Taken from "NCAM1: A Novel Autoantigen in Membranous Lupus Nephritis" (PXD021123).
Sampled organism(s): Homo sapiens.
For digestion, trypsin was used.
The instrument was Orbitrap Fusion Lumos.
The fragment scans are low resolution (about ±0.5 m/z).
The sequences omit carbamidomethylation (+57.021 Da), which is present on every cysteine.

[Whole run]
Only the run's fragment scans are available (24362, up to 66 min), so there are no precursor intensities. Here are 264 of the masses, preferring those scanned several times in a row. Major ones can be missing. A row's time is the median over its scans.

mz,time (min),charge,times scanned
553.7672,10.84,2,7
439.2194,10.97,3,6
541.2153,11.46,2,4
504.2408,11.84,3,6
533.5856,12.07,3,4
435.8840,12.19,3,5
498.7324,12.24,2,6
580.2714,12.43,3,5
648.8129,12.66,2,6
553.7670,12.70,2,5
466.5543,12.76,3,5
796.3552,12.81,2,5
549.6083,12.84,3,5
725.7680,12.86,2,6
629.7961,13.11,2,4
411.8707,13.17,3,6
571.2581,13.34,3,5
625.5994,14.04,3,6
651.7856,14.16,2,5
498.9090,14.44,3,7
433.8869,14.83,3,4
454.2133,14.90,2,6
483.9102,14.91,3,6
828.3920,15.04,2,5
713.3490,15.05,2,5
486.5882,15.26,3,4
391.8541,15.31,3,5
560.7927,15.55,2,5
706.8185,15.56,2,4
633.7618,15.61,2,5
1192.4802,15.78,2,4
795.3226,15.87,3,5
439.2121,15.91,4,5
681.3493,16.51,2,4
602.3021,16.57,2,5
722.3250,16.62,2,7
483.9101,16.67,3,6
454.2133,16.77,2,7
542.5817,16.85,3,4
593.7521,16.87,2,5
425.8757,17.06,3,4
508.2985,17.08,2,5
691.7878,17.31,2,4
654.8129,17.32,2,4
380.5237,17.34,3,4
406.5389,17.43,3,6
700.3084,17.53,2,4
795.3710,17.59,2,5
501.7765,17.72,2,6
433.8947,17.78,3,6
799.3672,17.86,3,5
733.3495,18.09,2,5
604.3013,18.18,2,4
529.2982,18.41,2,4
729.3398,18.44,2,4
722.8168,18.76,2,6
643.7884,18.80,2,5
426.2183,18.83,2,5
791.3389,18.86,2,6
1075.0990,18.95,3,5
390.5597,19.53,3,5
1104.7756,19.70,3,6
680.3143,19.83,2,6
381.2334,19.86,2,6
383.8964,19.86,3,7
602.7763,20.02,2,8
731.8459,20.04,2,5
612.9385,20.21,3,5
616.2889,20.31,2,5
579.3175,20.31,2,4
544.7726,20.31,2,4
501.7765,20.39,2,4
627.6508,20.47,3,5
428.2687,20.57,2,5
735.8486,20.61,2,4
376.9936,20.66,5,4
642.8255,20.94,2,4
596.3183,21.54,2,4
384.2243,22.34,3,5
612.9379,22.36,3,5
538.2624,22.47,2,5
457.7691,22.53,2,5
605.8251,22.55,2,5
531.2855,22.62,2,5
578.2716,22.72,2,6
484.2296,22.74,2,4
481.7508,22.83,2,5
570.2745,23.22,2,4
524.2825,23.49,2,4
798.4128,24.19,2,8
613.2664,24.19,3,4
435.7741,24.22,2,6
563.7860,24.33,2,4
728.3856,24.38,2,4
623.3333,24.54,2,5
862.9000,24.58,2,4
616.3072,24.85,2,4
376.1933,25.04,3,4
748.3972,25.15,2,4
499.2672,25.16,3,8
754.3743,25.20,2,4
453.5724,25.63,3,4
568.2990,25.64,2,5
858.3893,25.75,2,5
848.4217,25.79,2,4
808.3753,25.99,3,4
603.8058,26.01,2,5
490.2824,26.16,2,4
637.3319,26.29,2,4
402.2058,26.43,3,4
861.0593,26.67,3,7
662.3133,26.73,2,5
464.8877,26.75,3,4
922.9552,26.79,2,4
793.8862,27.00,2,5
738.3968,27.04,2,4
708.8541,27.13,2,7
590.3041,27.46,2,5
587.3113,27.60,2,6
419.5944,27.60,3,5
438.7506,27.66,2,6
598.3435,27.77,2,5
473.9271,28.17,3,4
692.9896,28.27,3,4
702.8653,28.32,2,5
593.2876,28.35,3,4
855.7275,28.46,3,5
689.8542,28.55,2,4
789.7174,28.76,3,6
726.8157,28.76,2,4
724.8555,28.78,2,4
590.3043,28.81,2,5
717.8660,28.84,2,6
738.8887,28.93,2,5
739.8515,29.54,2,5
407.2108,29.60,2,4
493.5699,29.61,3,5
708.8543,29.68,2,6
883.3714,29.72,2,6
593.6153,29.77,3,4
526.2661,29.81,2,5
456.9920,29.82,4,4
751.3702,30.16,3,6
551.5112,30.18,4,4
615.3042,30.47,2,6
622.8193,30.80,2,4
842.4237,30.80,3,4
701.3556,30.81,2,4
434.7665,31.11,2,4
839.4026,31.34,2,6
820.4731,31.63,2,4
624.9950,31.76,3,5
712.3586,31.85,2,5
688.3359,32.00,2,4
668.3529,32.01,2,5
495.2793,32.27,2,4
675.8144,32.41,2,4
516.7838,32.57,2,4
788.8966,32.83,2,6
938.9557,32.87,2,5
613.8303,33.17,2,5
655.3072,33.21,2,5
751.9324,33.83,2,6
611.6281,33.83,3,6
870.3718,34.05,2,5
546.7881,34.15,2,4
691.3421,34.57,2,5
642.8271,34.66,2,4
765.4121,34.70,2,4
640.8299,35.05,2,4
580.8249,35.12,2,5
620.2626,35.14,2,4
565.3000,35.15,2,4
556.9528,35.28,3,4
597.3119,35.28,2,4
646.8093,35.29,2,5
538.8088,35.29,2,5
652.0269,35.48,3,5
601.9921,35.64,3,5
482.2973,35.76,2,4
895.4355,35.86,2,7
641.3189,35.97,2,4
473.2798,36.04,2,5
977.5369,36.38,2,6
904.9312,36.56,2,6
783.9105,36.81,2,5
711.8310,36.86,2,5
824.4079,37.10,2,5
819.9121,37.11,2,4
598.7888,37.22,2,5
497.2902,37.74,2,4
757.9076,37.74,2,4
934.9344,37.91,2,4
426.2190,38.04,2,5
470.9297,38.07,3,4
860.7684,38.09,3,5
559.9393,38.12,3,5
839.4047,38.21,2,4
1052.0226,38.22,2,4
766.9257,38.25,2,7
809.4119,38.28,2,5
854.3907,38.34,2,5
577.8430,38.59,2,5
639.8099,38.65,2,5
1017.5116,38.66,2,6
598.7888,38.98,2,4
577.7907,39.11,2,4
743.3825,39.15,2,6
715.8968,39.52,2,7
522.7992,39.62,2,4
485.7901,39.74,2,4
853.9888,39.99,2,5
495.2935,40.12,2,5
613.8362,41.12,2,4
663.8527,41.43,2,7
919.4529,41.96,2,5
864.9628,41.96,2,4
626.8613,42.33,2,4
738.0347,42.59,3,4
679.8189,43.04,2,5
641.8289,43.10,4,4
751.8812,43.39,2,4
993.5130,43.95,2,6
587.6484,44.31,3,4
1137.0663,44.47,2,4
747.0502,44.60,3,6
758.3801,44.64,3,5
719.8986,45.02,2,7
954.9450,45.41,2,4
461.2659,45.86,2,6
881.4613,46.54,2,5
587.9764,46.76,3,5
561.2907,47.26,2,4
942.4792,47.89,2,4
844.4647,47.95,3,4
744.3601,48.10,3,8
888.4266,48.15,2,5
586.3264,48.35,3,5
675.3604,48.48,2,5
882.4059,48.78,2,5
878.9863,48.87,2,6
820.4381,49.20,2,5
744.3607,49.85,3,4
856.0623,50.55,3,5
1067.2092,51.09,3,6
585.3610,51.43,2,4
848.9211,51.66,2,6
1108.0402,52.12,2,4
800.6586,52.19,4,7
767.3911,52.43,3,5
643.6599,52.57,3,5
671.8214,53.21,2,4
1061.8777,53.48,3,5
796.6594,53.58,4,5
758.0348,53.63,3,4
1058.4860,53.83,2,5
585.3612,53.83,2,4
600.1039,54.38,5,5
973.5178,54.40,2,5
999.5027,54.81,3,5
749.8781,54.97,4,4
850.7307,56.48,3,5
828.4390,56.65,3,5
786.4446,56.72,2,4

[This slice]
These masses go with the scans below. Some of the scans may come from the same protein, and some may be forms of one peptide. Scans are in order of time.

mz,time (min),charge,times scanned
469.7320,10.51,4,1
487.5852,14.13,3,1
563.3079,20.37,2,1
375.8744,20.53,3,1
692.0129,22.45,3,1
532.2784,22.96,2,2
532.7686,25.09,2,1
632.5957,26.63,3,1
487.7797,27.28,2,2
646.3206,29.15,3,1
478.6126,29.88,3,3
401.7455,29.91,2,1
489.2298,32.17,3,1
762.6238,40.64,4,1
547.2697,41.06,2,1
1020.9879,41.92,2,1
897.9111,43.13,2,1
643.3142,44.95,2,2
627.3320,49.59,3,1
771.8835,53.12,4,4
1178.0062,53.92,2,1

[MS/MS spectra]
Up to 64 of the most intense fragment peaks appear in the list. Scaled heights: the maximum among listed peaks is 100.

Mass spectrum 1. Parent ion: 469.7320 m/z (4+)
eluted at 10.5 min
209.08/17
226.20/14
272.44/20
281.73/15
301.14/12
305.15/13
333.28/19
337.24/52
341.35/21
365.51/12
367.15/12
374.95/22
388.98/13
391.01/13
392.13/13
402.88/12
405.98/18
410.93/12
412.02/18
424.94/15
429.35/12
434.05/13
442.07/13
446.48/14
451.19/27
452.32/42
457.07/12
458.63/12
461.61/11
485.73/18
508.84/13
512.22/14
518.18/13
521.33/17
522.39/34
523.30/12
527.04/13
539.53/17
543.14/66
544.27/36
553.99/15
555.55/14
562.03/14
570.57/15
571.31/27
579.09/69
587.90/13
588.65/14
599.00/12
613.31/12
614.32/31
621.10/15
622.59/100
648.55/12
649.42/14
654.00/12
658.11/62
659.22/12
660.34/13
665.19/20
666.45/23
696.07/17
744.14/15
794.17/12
Peak labels: 571.31 = y5+, 485.73 = y8++ +NRE, 521.33 = y9++ +A, 579.09 = y10++ +D, 622.59 = y11++ +S, 658.11 = y12++ +A, 209.08 = b2+ +AH, 337.24 = b3+ +Q, 281.73 = b5++ +PQ
Proposed sequence: AHQPQASDANREPVAER (99%)
Source protein: Centrosomal protein of 68 kDa (CEP68, Q76N32)

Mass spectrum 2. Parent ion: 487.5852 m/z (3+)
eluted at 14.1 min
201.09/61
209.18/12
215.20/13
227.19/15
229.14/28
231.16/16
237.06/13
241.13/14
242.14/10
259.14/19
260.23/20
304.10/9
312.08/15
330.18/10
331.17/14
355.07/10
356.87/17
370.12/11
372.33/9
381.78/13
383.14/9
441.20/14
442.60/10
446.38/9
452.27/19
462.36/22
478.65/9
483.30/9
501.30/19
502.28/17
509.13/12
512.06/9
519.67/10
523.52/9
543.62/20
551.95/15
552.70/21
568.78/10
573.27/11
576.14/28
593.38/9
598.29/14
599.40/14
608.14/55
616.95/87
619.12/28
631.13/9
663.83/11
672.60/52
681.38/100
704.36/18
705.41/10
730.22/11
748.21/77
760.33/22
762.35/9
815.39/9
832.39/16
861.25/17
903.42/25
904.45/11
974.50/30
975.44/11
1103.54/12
Peak labels: 260.23 = y2+ +LK, 331.17 = y3+ +A, 462.36 = y4+ +M, 576.14 = y5+ +N, 704.36 = y6+ +K, 832.39 = y7+ +Q, 903.42 = y8+ +A, 452.27 = y8++, 974.50 = y9+ +A, 1103.54 = y10+ +E, 616.95 = y11++ +E, 681.38 = y12++ +E, 229.14 = b2+ +VE, 201.09 = a2+, 330.18 = a3+, 705.41 = y6+ isotope, 904.45 = y8+ isotope, 975.44 = y9+ isotope
Proposed sequence: VEEEAAQKNMALK (99%)
Source protein: Myosin-9 (MYH9, P35579)

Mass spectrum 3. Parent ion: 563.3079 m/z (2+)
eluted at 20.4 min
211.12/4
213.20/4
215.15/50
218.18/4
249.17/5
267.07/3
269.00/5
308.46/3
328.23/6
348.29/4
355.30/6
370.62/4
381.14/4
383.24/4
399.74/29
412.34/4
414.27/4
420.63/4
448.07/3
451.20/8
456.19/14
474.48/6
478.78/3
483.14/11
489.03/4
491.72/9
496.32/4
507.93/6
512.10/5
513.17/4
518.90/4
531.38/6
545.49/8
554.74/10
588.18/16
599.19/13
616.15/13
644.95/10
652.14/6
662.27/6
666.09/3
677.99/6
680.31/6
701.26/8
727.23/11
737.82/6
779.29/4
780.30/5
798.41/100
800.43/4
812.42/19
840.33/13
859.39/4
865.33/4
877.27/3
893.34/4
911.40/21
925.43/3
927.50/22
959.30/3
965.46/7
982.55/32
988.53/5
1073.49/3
Peak labels: 451.20 = y4+, 588.18 = y5+ +H, 701.26 = y6+ +L, 798.41 = y7+ +P, 399.74 = y7++, 911.40 = y8+ +L, 456.19 = y8++, 215.15 = b2+ +TL, 328.23 = b3+ +L, 780.30 = y7-H2O+, 893.34 = y8-H2O+
Proposed sequence: TLLPLHCGSK (99%)
Source protein: Secretory phospholipase A2 receptor (PLA2R1, Q13018)

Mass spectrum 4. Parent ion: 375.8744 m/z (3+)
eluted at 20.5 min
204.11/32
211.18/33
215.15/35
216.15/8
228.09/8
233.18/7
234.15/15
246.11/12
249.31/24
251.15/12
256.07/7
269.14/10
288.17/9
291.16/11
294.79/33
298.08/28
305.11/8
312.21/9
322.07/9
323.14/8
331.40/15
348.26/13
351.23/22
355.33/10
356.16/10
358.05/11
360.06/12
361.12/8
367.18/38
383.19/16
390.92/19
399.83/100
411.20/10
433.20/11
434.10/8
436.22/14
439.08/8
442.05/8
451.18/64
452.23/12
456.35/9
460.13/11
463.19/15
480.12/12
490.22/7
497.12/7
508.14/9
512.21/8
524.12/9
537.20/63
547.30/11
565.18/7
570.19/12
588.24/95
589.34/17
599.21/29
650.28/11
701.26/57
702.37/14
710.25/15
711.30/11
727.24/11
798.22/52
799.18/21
Same neutral mass as scan 3, in a different charge state and at about the same time. The peaks in common include that scan's b2+, y4+, y5+, y6+, y7++ and y8++.
Peak labels: 234.15 = y2+ +SK, 291.16 = y3+ +G, 451.18 = y4+ +C, 588.24 = y5+ +H, 294.79 = y5++, 701.26 = y6+ +L, 351.23 = y6++, 399.83 = y7++ +P, 456.35 = y8++ +L, 215.15 = b2+ +TL, 490.22 = b9++, 433.20 = y4-H2O+, 452.23 = y4+ isotope, 589.34 = y5+ isotope, 702.37 = y6+ isotope
Proposed sequence: TLLPLHCGSK (99%)
Source protein: Secretory phospholipase A2 receptor (PLA2R1, Q13018)

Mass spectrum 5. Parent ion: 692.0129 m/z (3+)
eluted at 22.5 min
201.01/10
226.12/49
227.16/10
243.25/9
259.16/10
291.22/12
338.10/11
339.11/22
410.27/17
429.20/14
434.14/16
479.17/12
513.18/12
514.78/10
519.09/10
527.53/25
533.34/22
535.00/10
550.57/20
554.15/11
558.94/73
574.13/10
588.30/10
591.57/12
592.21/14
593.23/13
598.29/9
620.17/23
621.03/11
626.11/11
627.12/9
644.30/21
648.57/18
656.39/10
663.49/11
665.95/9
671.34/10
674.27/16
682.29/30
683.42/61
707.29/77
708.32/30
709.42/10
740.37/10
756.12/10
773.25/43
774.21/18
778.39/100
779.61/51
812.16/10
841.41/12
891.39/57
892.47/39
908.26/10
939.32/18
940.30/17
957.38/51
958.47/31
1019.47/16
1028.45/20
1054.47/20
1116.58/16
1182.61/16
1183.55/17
Peak labels: 778.39 = y6+, 891.39 = y7+ +I, 226.12 = b2+ +KP, 1054.47 = b9+, 1183.55 = b10+ +E, 592.21 = b10++, 892.47 = y7+ isotope
Proposed sequence: KPDNVPKCDEILM(+15.99)EEIK (95%)
Source protein: E3 ubiquitin-protein ligase BRE1A (RNF20, Q5VTR2)

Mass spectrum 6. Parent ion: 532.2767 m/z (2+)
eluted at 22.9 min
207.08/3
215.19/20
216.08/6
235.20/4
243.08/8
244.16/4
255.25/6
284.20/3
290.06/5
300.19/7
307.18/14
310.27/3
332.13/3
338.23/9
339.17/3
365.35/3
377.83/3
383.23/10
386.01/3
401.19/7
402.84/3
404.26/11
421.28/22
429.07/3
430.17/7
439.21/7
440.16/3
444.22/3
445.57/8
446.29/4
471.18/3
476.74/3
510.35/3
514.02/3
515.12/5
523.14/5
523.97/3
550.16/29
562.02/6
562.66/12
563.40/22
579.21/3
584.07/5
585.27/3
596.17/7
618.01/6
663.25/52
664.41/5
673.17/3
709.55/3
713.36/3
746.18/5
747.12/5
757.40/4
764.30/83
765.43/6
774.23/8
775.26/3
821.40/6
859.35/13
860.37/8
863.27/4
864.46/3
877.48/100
Peak labels: 307.18 = y2+ +CK, 421.28 = y3+ +N, 550.16 = y4+ +E, 663.25 = y5+ +L, 764.30 = y6+ +T, 877.48 = y7+ +L, 300.19 = b3+ +SVL, 401.19 = b4+ +T, 757.40 = b7+ +LEN, 290.06 = y2-NH3+, 859.35 = y7-H2O+, 383.23 = b4-H2O+, 664.41 = y5+ isotope, 765.43 = y6+ isotope
Proposed sequence: SVLTLENCK (99%)
Source protein: Secretory phospholipase A2 receptor (PLA2R1, Q13018)

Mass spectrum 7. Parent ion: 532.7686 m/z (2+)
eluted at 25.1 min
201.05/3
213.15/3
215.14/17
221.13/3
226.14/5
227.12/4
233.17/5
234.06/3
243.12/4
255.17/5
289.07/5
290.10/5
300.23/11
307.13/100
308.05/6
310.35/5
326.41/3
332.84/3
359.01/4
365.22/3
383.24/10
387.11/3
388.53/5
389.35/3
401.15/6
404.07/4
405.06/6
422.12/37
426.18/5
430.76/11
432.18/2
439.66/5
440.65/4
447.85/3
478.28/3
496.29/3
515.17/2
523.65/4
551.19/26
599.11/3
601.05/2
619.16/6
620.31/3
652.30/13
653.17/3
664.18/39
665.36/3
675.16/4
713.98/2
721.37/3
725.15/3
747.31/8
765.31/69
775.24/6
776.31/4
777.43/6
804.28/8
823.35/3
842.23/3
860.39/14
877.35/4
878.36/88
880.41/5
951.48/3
Against scan 6, this peptide measures about 0.98 Da heavier. Shared peaks include that scan's b3+, b4+ and y2+.
Peak labels: 307.13 = y2+ +CK, 422.12 = y3+ +N(+0.98), 551.19 = y4+ +E, 664.18 = y5+ +L, 765.31 = y6+ +T, 878.36 = y7+ +L, 300.23 = b3+ +SVL, 401.15 = b4+ +T, 289.07 = y2-H2O+, 405.06 = y3-NH3+, 747.31 = y6-H2O+, 860.39 = y7-H2O+, 430.76 = y7-H2O++, 496.29 = b5-H2O+, 383.24 = b4-H2O+ or y6++, 665.36 = y5+ isotope
Proposed sequence: SVLTLEN(+0.98)CK (98%)
Source protein: Secretory phospholipase A2 receptor (PLA2R1, Q13018)

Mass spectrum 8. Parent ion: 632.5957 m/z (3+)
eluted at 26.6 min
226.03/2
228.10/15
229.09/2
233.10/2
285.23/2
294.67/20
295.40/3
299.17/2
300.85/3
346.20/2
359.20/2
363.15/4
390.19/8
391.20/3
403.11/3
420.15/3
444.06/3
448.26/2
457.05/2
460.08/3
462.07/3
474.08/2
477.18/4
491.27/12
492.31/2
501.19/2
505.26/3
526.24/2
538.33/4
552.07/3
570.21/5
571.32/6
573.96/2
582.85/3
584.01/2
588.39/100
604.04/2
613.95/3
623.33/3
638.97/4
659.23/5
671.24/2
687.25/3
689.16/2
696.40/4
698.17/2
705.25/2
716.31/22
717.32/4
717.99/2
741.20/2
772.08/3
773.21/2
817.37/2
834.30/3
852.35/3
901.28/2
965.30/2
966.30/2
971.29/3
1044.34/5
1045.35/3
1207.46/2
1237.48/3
Peak labels: 390.19 = y3+ +ENK, 705.25 = y11++, 716.31 = b7+, 698.17 = b7-H2O+, 391.20 = y3+ isotope, 717.32 = b7+ isotope
Proposed sequence: SPGDEDDKDCKEEENK picked at isotope +1 (40%)
Source protein: Hepatoma-derived growth factor-related protein 3 (HDGFL3, Q9Y3E1), if the peptide is right

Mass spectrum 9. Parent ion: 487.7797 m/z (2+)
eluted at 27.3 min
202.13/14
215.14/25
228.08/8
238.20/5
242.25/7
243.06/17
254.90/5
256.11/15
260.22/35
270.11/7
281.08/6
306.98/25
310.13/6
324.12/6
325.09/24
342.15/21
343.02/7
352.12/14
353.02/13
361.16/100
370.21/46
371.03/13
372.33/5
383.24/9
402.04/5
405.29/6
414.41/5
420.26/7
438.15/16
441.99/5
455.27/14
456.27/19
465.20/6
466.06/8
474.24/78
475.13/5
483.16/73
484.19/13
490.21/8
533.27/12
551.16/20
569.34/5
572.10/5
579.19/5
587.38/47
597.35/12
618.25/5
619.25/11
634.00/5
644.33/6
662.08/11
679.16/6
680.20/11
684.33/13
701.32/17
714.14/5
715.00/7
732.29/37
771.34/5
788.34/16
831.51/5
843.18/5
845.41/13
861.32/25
Peak labels: 260.22 = y2+ +IK, 361.16 = y3+ +T, 474.24 = y4+ +L, 587.38 = y5+ +L, 701.32 = y6+ +N, 788.34 = y7+ +S, 845.41 = y8+ +G, 243.06 = y2-NH3+, 456.27 = y4-H2O+, 569.34 = y5-H2O+, 684.33 = y6-NH3+, 771.34 = y7-NH3+, 256.11 = b3-H2O+, 483.16 = b5-H2O+, 475.13 = y4+ isotope, 484.19 = b5-H2O+ isotope
Proposed sequence: EGSNLLTIK (99%)
Source protein: Secretory phospholipase A2 receptor (PLA2R1, Q13018)

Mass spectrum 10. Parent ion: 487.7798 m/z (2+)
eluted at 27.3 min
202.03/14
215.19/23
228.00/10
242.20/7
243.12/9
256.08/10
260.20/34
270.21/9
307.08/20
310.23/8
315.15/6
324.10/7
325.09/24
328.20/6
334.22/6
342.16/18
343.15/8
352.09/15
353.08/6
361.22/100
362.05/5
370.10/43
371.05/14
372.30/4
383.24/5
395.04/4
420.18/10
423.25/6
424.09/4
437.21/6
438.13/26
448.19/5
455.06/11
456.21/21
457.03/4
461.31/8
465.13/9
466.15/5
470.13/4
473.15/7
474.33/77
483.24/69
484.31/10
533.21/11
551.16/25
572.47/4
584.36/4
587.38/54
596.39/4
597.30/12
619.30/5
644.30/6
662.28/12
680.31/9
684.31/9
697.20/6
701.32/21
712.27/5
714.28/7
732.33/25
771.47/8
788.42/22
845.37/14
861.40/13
The same precursor as scan 9 and at about the same time. Shared peaks include that scan's y2+, y3+, y4+, y5+, y6+, y7+ and y8+.
Peak labels: 260.20 = y2+ +IK, 361.22 = y3+ +T, 474.33 = y4+ +L, 587.38 = y5+ +L, 701.32 = y6+ +N, 788.42 = y7+ +S, 845.37 = y8+ +G, 423.25 = y8++, 242.20 = y2-H2O+, 243.12 = y2-NH3+, 771.47 = y7-NH3+, 256.08 = b3-H2O+, 370.10 = b4-H2O+, 483.24 = b5-H2O+, 596.39 = b6-H2O+, 597.30 = b6-NH3+, 362.05 = y3+ isotope, 484.31 = b5-H2O+ isotope
Proposed sequence: EGSNLLTIK (99%)
Source protein: Secretory phospholipase A2 receptor (PLA2R1, Q13018)

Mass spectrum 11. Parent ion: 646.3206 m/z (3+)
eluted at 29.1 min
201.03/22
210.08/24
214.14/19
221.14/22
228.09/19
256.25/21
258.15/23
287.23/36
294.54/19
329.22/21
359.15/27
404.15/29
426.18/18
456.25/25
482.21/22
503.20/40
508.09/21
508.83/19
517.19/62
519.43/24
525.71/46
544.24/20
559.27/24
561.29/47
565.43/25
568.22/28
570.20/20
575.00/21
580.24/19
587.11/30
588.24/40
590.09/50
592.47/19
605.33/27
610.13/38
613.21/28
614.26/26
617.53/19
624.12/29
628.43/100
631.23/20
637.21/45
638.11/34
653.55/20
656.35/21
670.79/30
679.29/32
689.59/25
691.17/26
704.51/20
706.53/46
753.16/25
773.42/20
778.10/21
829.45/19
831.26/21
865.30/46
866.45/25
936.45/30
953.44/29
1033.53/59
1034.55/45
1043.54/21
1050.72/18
Peak labels: 359.15 = y3+ +PSR, 503.20 = y5+ +GS, 590.09 = y6+ +S, 691.17 = y7+ +T, 865.30 = y9+ +SS, 936.45 = y10+ +A, 1033.53 = y11+ +P, 517.19 = y11++, 610.13 = y13++ +SV, 831.26 = y17++, 605.33 = b6+, 580.24 = b12++, 624.12 = b13++ +S, 258.15 = b3-H2O+, 866.45 = y9+ isotope, 1034.55 = y11+ isotope
Proposed sequence: TSSESIISVPASSTSGSPSR (99%)
Source protein: Actin-binding LIM protein 2 (ABLIM2, Q6H8Q1)

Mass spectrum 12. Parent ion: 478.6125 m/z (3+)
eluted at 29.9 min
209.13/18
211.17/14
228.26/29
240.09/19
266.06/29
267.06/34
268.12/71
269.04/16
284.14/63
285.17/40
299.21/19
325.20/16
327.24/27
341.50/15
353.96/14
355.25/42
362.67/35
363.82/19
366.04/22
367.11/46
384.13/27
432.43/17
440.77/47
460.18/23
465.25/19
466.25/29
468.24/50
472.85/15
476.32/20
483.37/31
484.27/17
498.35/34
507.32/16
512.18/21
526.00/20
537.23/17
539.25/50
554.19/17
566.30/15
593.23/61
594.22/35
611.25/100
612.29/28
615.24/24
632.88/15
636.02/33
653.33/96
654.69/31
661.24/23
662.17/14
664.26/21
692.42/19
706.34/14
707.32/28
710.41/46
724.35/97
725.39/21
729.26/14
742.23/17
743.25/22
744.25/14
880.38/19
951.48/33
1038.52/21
Peak labels: 554.19 = y4+, 611.25 = y5+ +G, 724.35 = y6+ +L, 362.67 = y6++, 880.38 = y7+ +R, 228.26 = b2+ +NL, 327.24 = b3+ +V, 710.41 = b6+ +VKR, 211.17 = b2-NH3+, 692.42 = b6-H2O+, 299.21 = a3+, 537.23 = y4-NH3+ or b5-NH3+, 472.85 = precursor-H2O+++, 612.29 = y5+ isotope, 725.39 = y6+ isotope
Proposed sequence: NLVVKRLGYDTR (98%)
Source protein: ATP-dependent 6-phosphofructokinase, muscle type (PFKM, P08237)

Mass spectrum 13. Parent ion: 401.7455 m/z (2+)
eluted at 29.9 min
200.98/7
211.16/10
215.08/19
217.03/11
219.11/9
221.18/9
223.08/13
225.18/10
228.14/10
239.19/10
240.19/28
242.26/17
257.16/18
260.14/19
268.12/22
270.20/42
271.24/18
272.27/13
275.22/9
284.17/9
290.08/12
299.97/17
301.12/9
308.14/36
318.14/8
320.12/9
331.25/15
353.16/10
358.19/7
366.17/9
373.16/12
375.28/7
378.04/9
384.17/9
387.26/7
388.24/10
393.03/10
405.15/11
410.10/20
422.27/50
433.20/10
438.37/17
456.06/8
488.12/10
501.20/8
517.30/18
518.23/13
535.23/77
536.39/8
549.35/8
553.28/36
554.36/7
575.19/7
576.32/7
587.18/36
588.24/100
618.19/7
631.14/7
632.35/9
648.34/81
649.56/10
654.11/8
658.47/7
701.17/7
Peak labels: 535.23 = y5+, 648.34 = y6+ +L, 268.12 = b3+ +GPL, 410.10 = b5+ +AA, 228.14 = y2-H2O+, 375.28 = y3-H2O+, 240.19 = a3+, 536.39 = y5+ isotope
Proposed sequence: GPLAAFVK (95%)
Source protein: BLOC-3 complex member HPS1 (HPS1, Q92902)

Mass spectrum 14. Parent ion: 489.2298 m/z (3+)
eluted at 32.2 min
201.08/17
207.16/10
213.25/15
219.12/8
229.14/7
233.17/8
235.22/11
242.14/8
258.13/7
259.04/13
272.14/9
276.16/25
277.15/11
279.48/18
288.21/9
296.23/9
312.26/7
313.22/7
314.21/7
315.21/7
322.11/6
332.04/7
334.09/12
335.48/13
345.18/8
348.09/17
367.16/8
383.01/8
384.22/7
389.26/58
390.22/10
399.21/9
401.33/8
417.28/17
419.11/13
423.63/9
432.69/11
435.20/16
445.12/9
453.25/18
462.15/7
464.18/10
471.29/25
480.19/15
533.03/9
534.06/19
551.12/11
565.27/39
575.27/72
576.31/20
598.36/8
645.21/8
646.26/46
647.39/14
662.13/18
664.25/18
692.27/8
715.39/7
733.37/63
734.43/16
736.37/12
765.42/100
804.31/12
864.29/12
Peak labels: 276.16 = y2+ +TR, 389.26 = y3+ +L, 575.27 = y4+ +W, 288.21 = y4++, 733.37 = y6+ +SA, 804.31 = y7+ +A, 201.08 = b2+ +AE, 348.09 = b3+ +M(+15.99), 419.11 = b4+ +A, 662.13 = b6+ +DQ, 258.13 = y2-H2O+, 645.21 = b6-NH3+, 367.16 = y6++ or b7++, 646.26 = y5+ or b12++, 390.22 = y3+ isotope, 576.31 = y4+ isotope, 734.43 = y6+ isotope
Proposed sequence: AEM(+15.99)ADQASAWLTR (99%)
Source protein: Complement C4-A (C4A, P0C0L4)

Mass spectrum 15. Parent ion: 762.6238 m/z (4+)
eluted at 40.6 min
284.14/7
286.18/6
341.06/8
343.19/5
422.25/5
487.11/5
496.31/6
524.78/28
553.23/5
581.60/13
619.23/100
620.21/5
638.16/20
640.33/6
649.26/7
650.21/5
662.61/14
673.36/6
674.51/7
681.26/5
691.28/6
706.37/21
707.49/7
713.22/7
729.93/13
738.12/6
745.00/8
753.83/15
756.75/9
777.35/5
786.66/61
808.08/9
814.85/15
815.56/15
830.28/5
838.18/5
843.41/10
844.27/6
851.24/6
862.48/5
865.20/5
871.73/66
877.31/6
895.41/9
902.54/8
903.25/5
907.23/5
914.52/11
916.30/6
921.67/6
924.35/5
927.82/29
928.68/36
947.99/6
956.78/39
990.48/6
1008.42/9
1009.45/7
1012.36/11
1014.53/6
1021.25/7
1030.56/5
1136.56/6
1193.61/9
Peak labels: 706.37 = y6+, 843.41 = y7+ +H, 914.52 = y8+ +A, 673.36 = y13++, 786.66 = y15++ +P(+15.99)P(+15.99), 524.78 = y15+++, 814.85 = y16++ +G, 871.73 = y17++ +P(+15.99), 581.60 = y17+++, 927.82 = y18++ +P(+15.99), 619.23 = y18+++, 956.78 = y19++ +G, 638.16 = y19+++, 902.54 = y27+++, 286.18 = b3+ +GLD, 343.19 = b4+ +G, 553.23 = b6+ +PP(+15.99), 895.41 = b10+, 1008.42 = b11+ +L, 1136.56 = b12+ +Q, 1193.61 = b13+ +G, 877.31 = b10-H2O+, 990.48 = b11-H2O+, 729.93 = b16-H2O++ or y14++, 707.49 = y6+ isotope, 844.27 = y7+ isotope, 1009.45 = b11+ isotope
Proposed sequence: GLDGPP(+15.99)GP(+15.99)DGLQGP(+15.99)P(+15.99)GP(+15.99)P(+15.99)GTSSVAHGFLITR (45%) or GLDGP(+15.99)P(+15.99)GPDGLQGP(+15.99)P(+15.99)GP(+15.99)P(+15.99)GTSSVAHGFLITR (30%)
Localization is not certain.
Source protein: Collagen alpha-5(IV) chain (COL4A5, P29400), if the peptide is right

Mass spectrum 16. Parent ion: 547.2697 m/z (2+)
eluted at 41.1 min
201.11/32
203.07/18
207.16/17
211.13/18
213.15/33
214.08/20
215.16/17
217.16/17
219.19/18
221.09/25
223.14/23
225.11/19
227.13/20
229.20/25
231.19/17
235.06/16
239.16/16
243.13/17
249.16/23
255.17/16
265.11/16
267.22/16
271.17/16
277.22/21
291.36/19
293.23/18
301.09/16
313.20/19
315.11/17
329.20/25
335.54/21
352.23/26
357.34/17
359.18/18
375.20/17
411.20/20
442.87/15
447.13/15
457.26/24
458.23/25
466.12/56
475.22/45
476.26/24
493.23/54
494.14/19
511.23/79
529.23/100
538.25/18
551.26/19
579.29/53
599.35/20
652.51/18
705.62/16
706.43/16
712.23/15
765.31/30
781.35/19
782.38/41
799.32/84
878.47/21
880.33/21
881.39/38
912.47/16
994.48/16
Peak labels: 375.20 = y3+ +SLR, 579.29 = y5+ +M(+15.99)G, 765.31 = y7+ +EG, 994.48 = y10+ +TAG, 201.11 = b2+ +VT, 329.20 = b4+ +AG, 458.23 = b5+ +E, 271.17 = y2-NH3+, 301.09 = a4+, 538.25 = precursor-H2O++
Proposed sequence: VTAGEGM(+15.99)GSLR (90%)
Source protein: Cadherin-related family member 3 (CDHR3, Q6ZTQ4)

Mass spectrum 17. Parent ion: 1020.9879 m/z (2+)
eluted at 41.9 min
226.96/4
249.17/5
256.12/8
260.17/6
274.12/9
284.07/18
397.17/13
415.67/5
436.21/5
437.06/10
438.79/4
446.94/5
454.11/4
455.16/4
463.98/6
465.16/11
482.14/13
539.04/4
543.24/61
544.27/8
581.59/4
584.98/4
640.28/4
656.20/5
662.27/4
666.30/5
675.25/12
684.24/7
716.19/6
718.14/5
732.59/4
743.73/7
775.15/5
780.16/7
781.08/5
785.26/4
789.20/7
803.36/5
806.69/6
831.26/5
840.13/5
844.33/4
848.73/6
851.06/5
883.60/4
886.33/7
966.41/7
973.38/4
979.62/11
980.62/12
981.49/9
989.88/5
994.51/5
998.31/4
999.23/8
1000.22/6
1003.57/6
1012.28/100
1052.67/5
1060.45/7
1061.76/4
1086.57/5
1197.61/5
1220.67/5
Peak labels: 260.17 = y2+ +IK, 543.24 = y4+ +PW, 844.33 = y7+ +TSI, 973.38 = y8+ +E, 1060.45 = y9+ +S, 1220.67 = y10+ +C, 482.14 = b4+, 1197.61 = b10+, 465.16 = b4-NH3+, 803.36 = b7-H2O+, 454.11 = a4+, 1012.28 = precursor-H2O++, 544.27 = y4+ isotope
Proposed sequence: QSEHPELCSETSIPWIK (99%)
Source protein: Secretory phospholipase A2 receptor (PLA2R1, Q13018)

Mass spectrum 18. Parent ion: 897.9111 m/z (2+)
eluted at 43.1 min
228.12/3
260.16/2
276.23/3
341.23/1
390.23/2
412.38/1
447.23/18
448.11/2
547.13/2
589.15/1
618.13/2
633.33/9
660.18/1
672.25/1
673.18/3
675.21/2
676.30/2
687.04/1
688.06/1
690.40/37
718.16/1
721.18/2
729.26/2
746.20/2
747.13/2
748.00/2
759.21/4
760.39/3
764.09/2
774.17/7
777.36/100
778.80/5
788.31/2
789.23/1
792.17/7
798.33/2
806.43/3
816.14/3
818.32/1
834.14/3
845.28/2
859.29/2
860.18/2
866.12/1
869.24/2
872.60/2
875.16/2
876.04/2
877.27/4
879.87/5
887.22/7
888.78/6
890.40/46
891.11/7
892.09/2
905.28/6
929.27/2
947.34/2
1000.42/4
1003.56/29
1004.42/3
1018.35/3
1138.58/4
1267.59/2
Peak labels: 905.28 = y9+, 633.33 = b7+, 690.40 = b8+ +G, 890.40 = b10+ +AE, 228.12 = y2-H2O+, 673.18 = b8-NH3+, 872.60 = b10-H2O+, 390.23 = a5+
Proposed sequence: TGTTGQSGAESGTTEPSAR (90%)
Source protein: Mucin-19 (MUC19, Q7Z5P9)

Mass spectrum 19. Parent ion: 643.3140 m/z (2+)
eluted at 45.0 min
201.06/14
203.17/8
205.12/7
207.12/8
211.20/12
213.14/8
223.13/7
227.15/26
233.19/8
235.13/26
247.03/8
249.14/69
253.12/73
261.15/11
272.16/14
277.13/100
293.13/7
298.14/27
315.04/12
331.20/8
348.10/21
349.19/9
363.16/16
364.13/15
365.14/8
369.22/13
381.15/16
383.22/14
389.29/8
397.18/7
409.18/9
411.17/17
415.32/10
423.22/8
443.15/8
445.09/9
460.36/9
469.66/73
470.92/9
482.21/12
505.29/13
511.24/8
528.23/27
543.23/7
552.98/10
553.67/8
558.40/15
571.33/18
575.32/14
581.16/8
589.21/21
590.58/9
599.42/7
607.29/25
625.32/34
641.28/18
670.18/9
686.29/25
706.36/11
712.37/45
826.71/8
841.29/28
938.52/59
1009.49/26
Peak labels: 272.16 = y2+ +PR, 482.21 = y4+ +PL, 938.52 = y10+, 469.66 = y10++, 1009.49 = y11+ +A, 505.29 = y11++, 277.13 = b2+ +(+42.01)-M(+15.99)S, 348.10 = b3+ +A, 445.09 = b4-H2O+, 249.14 = a2+
Proposed sequence: (+42.01)-M(+15.99)SADAAAGAPLPR (90%)
Source protein: Na(+)/H(+) exchange regulatory cofactor NHE-RF1 (NHERF1, O14745)

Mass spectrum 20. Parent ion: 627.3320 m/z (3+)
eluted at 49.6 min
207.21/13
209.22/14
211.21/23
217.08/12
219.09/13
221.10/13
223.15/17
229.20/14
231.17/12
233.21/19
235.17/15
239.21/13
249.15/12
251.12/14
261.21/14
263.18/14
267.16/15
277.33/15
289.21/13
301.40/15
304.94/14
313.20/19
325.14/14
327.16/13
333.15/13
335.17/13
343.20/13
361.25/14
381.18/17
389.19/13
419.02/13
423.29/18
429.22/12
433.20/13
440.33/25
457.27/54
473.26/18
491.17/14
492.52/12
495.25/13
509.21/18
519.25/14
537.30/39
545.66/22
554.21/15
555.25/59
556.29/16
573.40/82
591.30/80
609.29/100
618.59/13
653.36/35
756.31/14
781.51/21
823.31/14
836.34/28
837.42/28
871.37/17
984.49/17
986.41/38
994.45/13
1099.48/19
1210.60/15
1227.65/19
Peak labels: 423.29 = y3+ +YIK, 609.29 = y5+ +DA, 756.31 = y6+ +F, 871.37 = y7+ +D, 986.41 = y8+ +D, 1099.48 = y9+ +L, 1227.65 = y10+ +Q, 343.20 = b3+ +KLT, 457.27 = b4+ +N, 229.20 = b4++, 653.36 = b6+ +PV, 327.16 = b6++, 781.51 = b7+ +Q, 591.30 = y5-H2O+, 325.14 = b3-H2O+, 537.30 = b5-NH3+, 429.22 = a4+
Proposed sequence: KLTNPVQLDDFDAYIK (99%)
Source protein: Receptor-type tyrosine-protein phosphatase O (PTPRO, Q16827)

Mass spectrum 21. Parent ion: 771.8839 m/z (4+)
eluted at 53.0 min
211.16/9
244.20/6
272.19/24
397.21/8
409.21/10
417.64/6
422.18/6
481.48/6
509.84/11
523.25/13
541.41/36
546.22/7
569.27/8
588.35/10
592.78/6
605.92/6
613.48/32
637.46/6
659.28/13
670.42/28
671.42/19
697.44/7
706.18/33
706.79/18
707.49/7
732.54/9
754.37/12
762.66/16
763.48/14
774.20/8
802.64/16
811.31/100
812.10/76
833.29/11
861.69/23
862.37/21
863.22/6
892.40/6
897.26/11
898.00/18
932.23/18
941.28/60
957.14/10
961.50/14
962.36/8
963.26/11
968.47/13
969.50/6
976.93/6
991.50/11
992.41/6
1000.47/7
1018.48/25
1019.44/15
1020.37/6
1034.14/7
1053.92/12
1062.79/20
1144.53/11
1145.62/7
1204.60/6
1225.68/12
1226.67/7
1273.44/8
Peak labels: 272.19 = y2+ +PR, 961.50 = y10+, 481.48 = y10++, 833.29 = y16++, 613.48 = y18+++ +AT, 968.47 = y19++ +P, 409.21 = b4+, 1062.79 = b22++, 941.28 = y29-H2O+++, 962.36 = y10+ isotope
Proposed sequence: ASSYSPAVAASSAPATHTSYSEGPAAPAPKPR (15%) or LGKKPM(+15.99)YKPVDPYSRMQSTYNYNMR picked at isotope +1 (15%) or LGKKP(+15.99)MYKPVDPYSRMQSTYNYNMR picked at isotope +1 (10%)

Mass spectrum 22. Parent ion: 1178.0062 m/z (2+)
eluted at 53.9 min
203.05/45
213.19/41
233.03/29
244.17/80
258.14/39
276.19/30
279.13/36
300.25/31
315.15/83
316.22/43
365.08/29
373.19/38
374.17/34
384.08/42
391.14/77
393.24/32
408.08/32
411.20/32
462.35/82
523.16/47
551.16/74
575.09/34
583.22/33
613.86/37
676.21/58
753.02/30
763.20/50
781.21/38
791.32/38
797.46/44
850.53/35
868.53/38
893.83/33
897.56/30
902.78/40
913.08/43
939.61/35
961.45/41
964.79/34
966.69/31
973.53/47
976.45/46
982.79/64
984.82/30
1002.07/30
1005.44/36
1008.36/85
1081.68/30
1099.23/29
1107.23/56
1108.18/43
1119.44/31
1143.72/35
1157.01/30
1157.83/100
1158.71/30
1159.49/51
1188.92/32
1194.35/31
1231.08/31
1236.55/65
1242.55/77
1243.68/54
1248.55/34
Peak labels: 276.19 = y2+ +EK, 676.21 = y5+ +TIW, 791.32 = y6+ +D, 1008.36 = y8+ +GC, 1236.55 = y10+ +EV, 244.17 = b2+ +WG, 391.14 = b3+ +F, 551.16 = b4+ +C, 763.20 = b6+ +PD, 961.45 = b8+ +PT, 1119.44 = b10+ +SA, 1248.55 = b11+ +E
Proposed sequence: WGFCPDPTSAEVGCDTIWEK (99%)
Source protein: Secretory phospholipase A2 receptor (PLA2R1, Q13018)

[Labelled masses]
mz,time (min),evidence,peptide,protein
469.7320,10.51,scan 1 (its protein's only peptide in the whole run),AHQPQASDANREPVAER,CEP68 (rests on one peptide)
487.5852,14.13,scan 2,VEEEAAQKNMALK,MYH9
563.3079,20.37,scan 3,TLLPLHCGSK,PLA2R1
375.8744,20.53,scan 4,TLLPLHCGSK,PLA2R1
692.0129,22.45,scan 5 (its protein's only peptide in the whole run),KPDNVPKCDEILM(+15.99)EEIK,RNF20 (rests on one peptide)
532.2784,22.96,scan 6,SVLTLENCK,PLA2R1
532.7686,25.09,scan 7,SVLTLEN(+0.98)CK,PLA2R1
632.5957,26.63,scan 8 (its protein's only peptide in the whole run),SPGDEDDKDCKEEENK picked at isotope +1 (only a guess),"HDGFL3, if the peptide is right (rests on one peptide)"
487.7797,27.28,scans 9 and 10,EGSNLLTIK,PLA2R1
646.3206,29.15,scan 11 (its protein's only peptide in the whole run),TSSESIISVPASSTSGSPSR,ABLIM2 (rests on one peptide)
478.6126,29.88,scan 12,NLVVKRLGYDTR,PFKM
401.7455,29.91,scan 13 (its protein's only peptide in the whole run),GPLAAFVK,HPS1 (rests on one peptide)
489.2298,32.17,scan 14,AEM(+15.99)ADQASAWLTR,C4A
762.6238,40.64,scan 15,GLDGPP(+15.99)GP(+15.99)DGLQGP(+15.99)P(+15.99)GP(+15.99)P(+15.99)GTSSVAHGFLITR (only a guess),"COL4A5, if the peptide is right"
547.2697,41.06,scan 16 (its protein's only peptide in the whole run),VTAGEGM(+15.99)GSLR,CDHR3 (rests on one peptide)
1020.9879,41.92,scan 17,QSEHPELCSETSIPWIK,PLA2R1
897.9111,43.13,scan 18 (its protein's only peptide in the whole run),TGTTGQSGAESGTTEPSAR,MUC19 (rests on one peptide)
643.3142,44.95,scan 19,(+42.01)-M(+15.99)SADAAAGAPLPR,NHERF1
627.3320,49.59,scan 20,KLTNPVQLDDFDAYIK,PTPRO
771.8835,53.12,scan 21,ASSYSPAVAASSAPATHTSYSEGPAAPAPKPR (only a guess),-
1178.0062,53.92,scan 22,WGFCPDPTSAEVGCDTIWEK,PLA2R1

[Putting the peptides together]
- Scans 3, 4, 6, 7, 9, 10, 17 and 22: 5 peptides of Secretory phospholipase A2 receptor (PLA2R1, Q13018). These scans cover residues 57-65, 216-235, 782-791, 1240-1256 and 1283-1291 of its 1463 residues.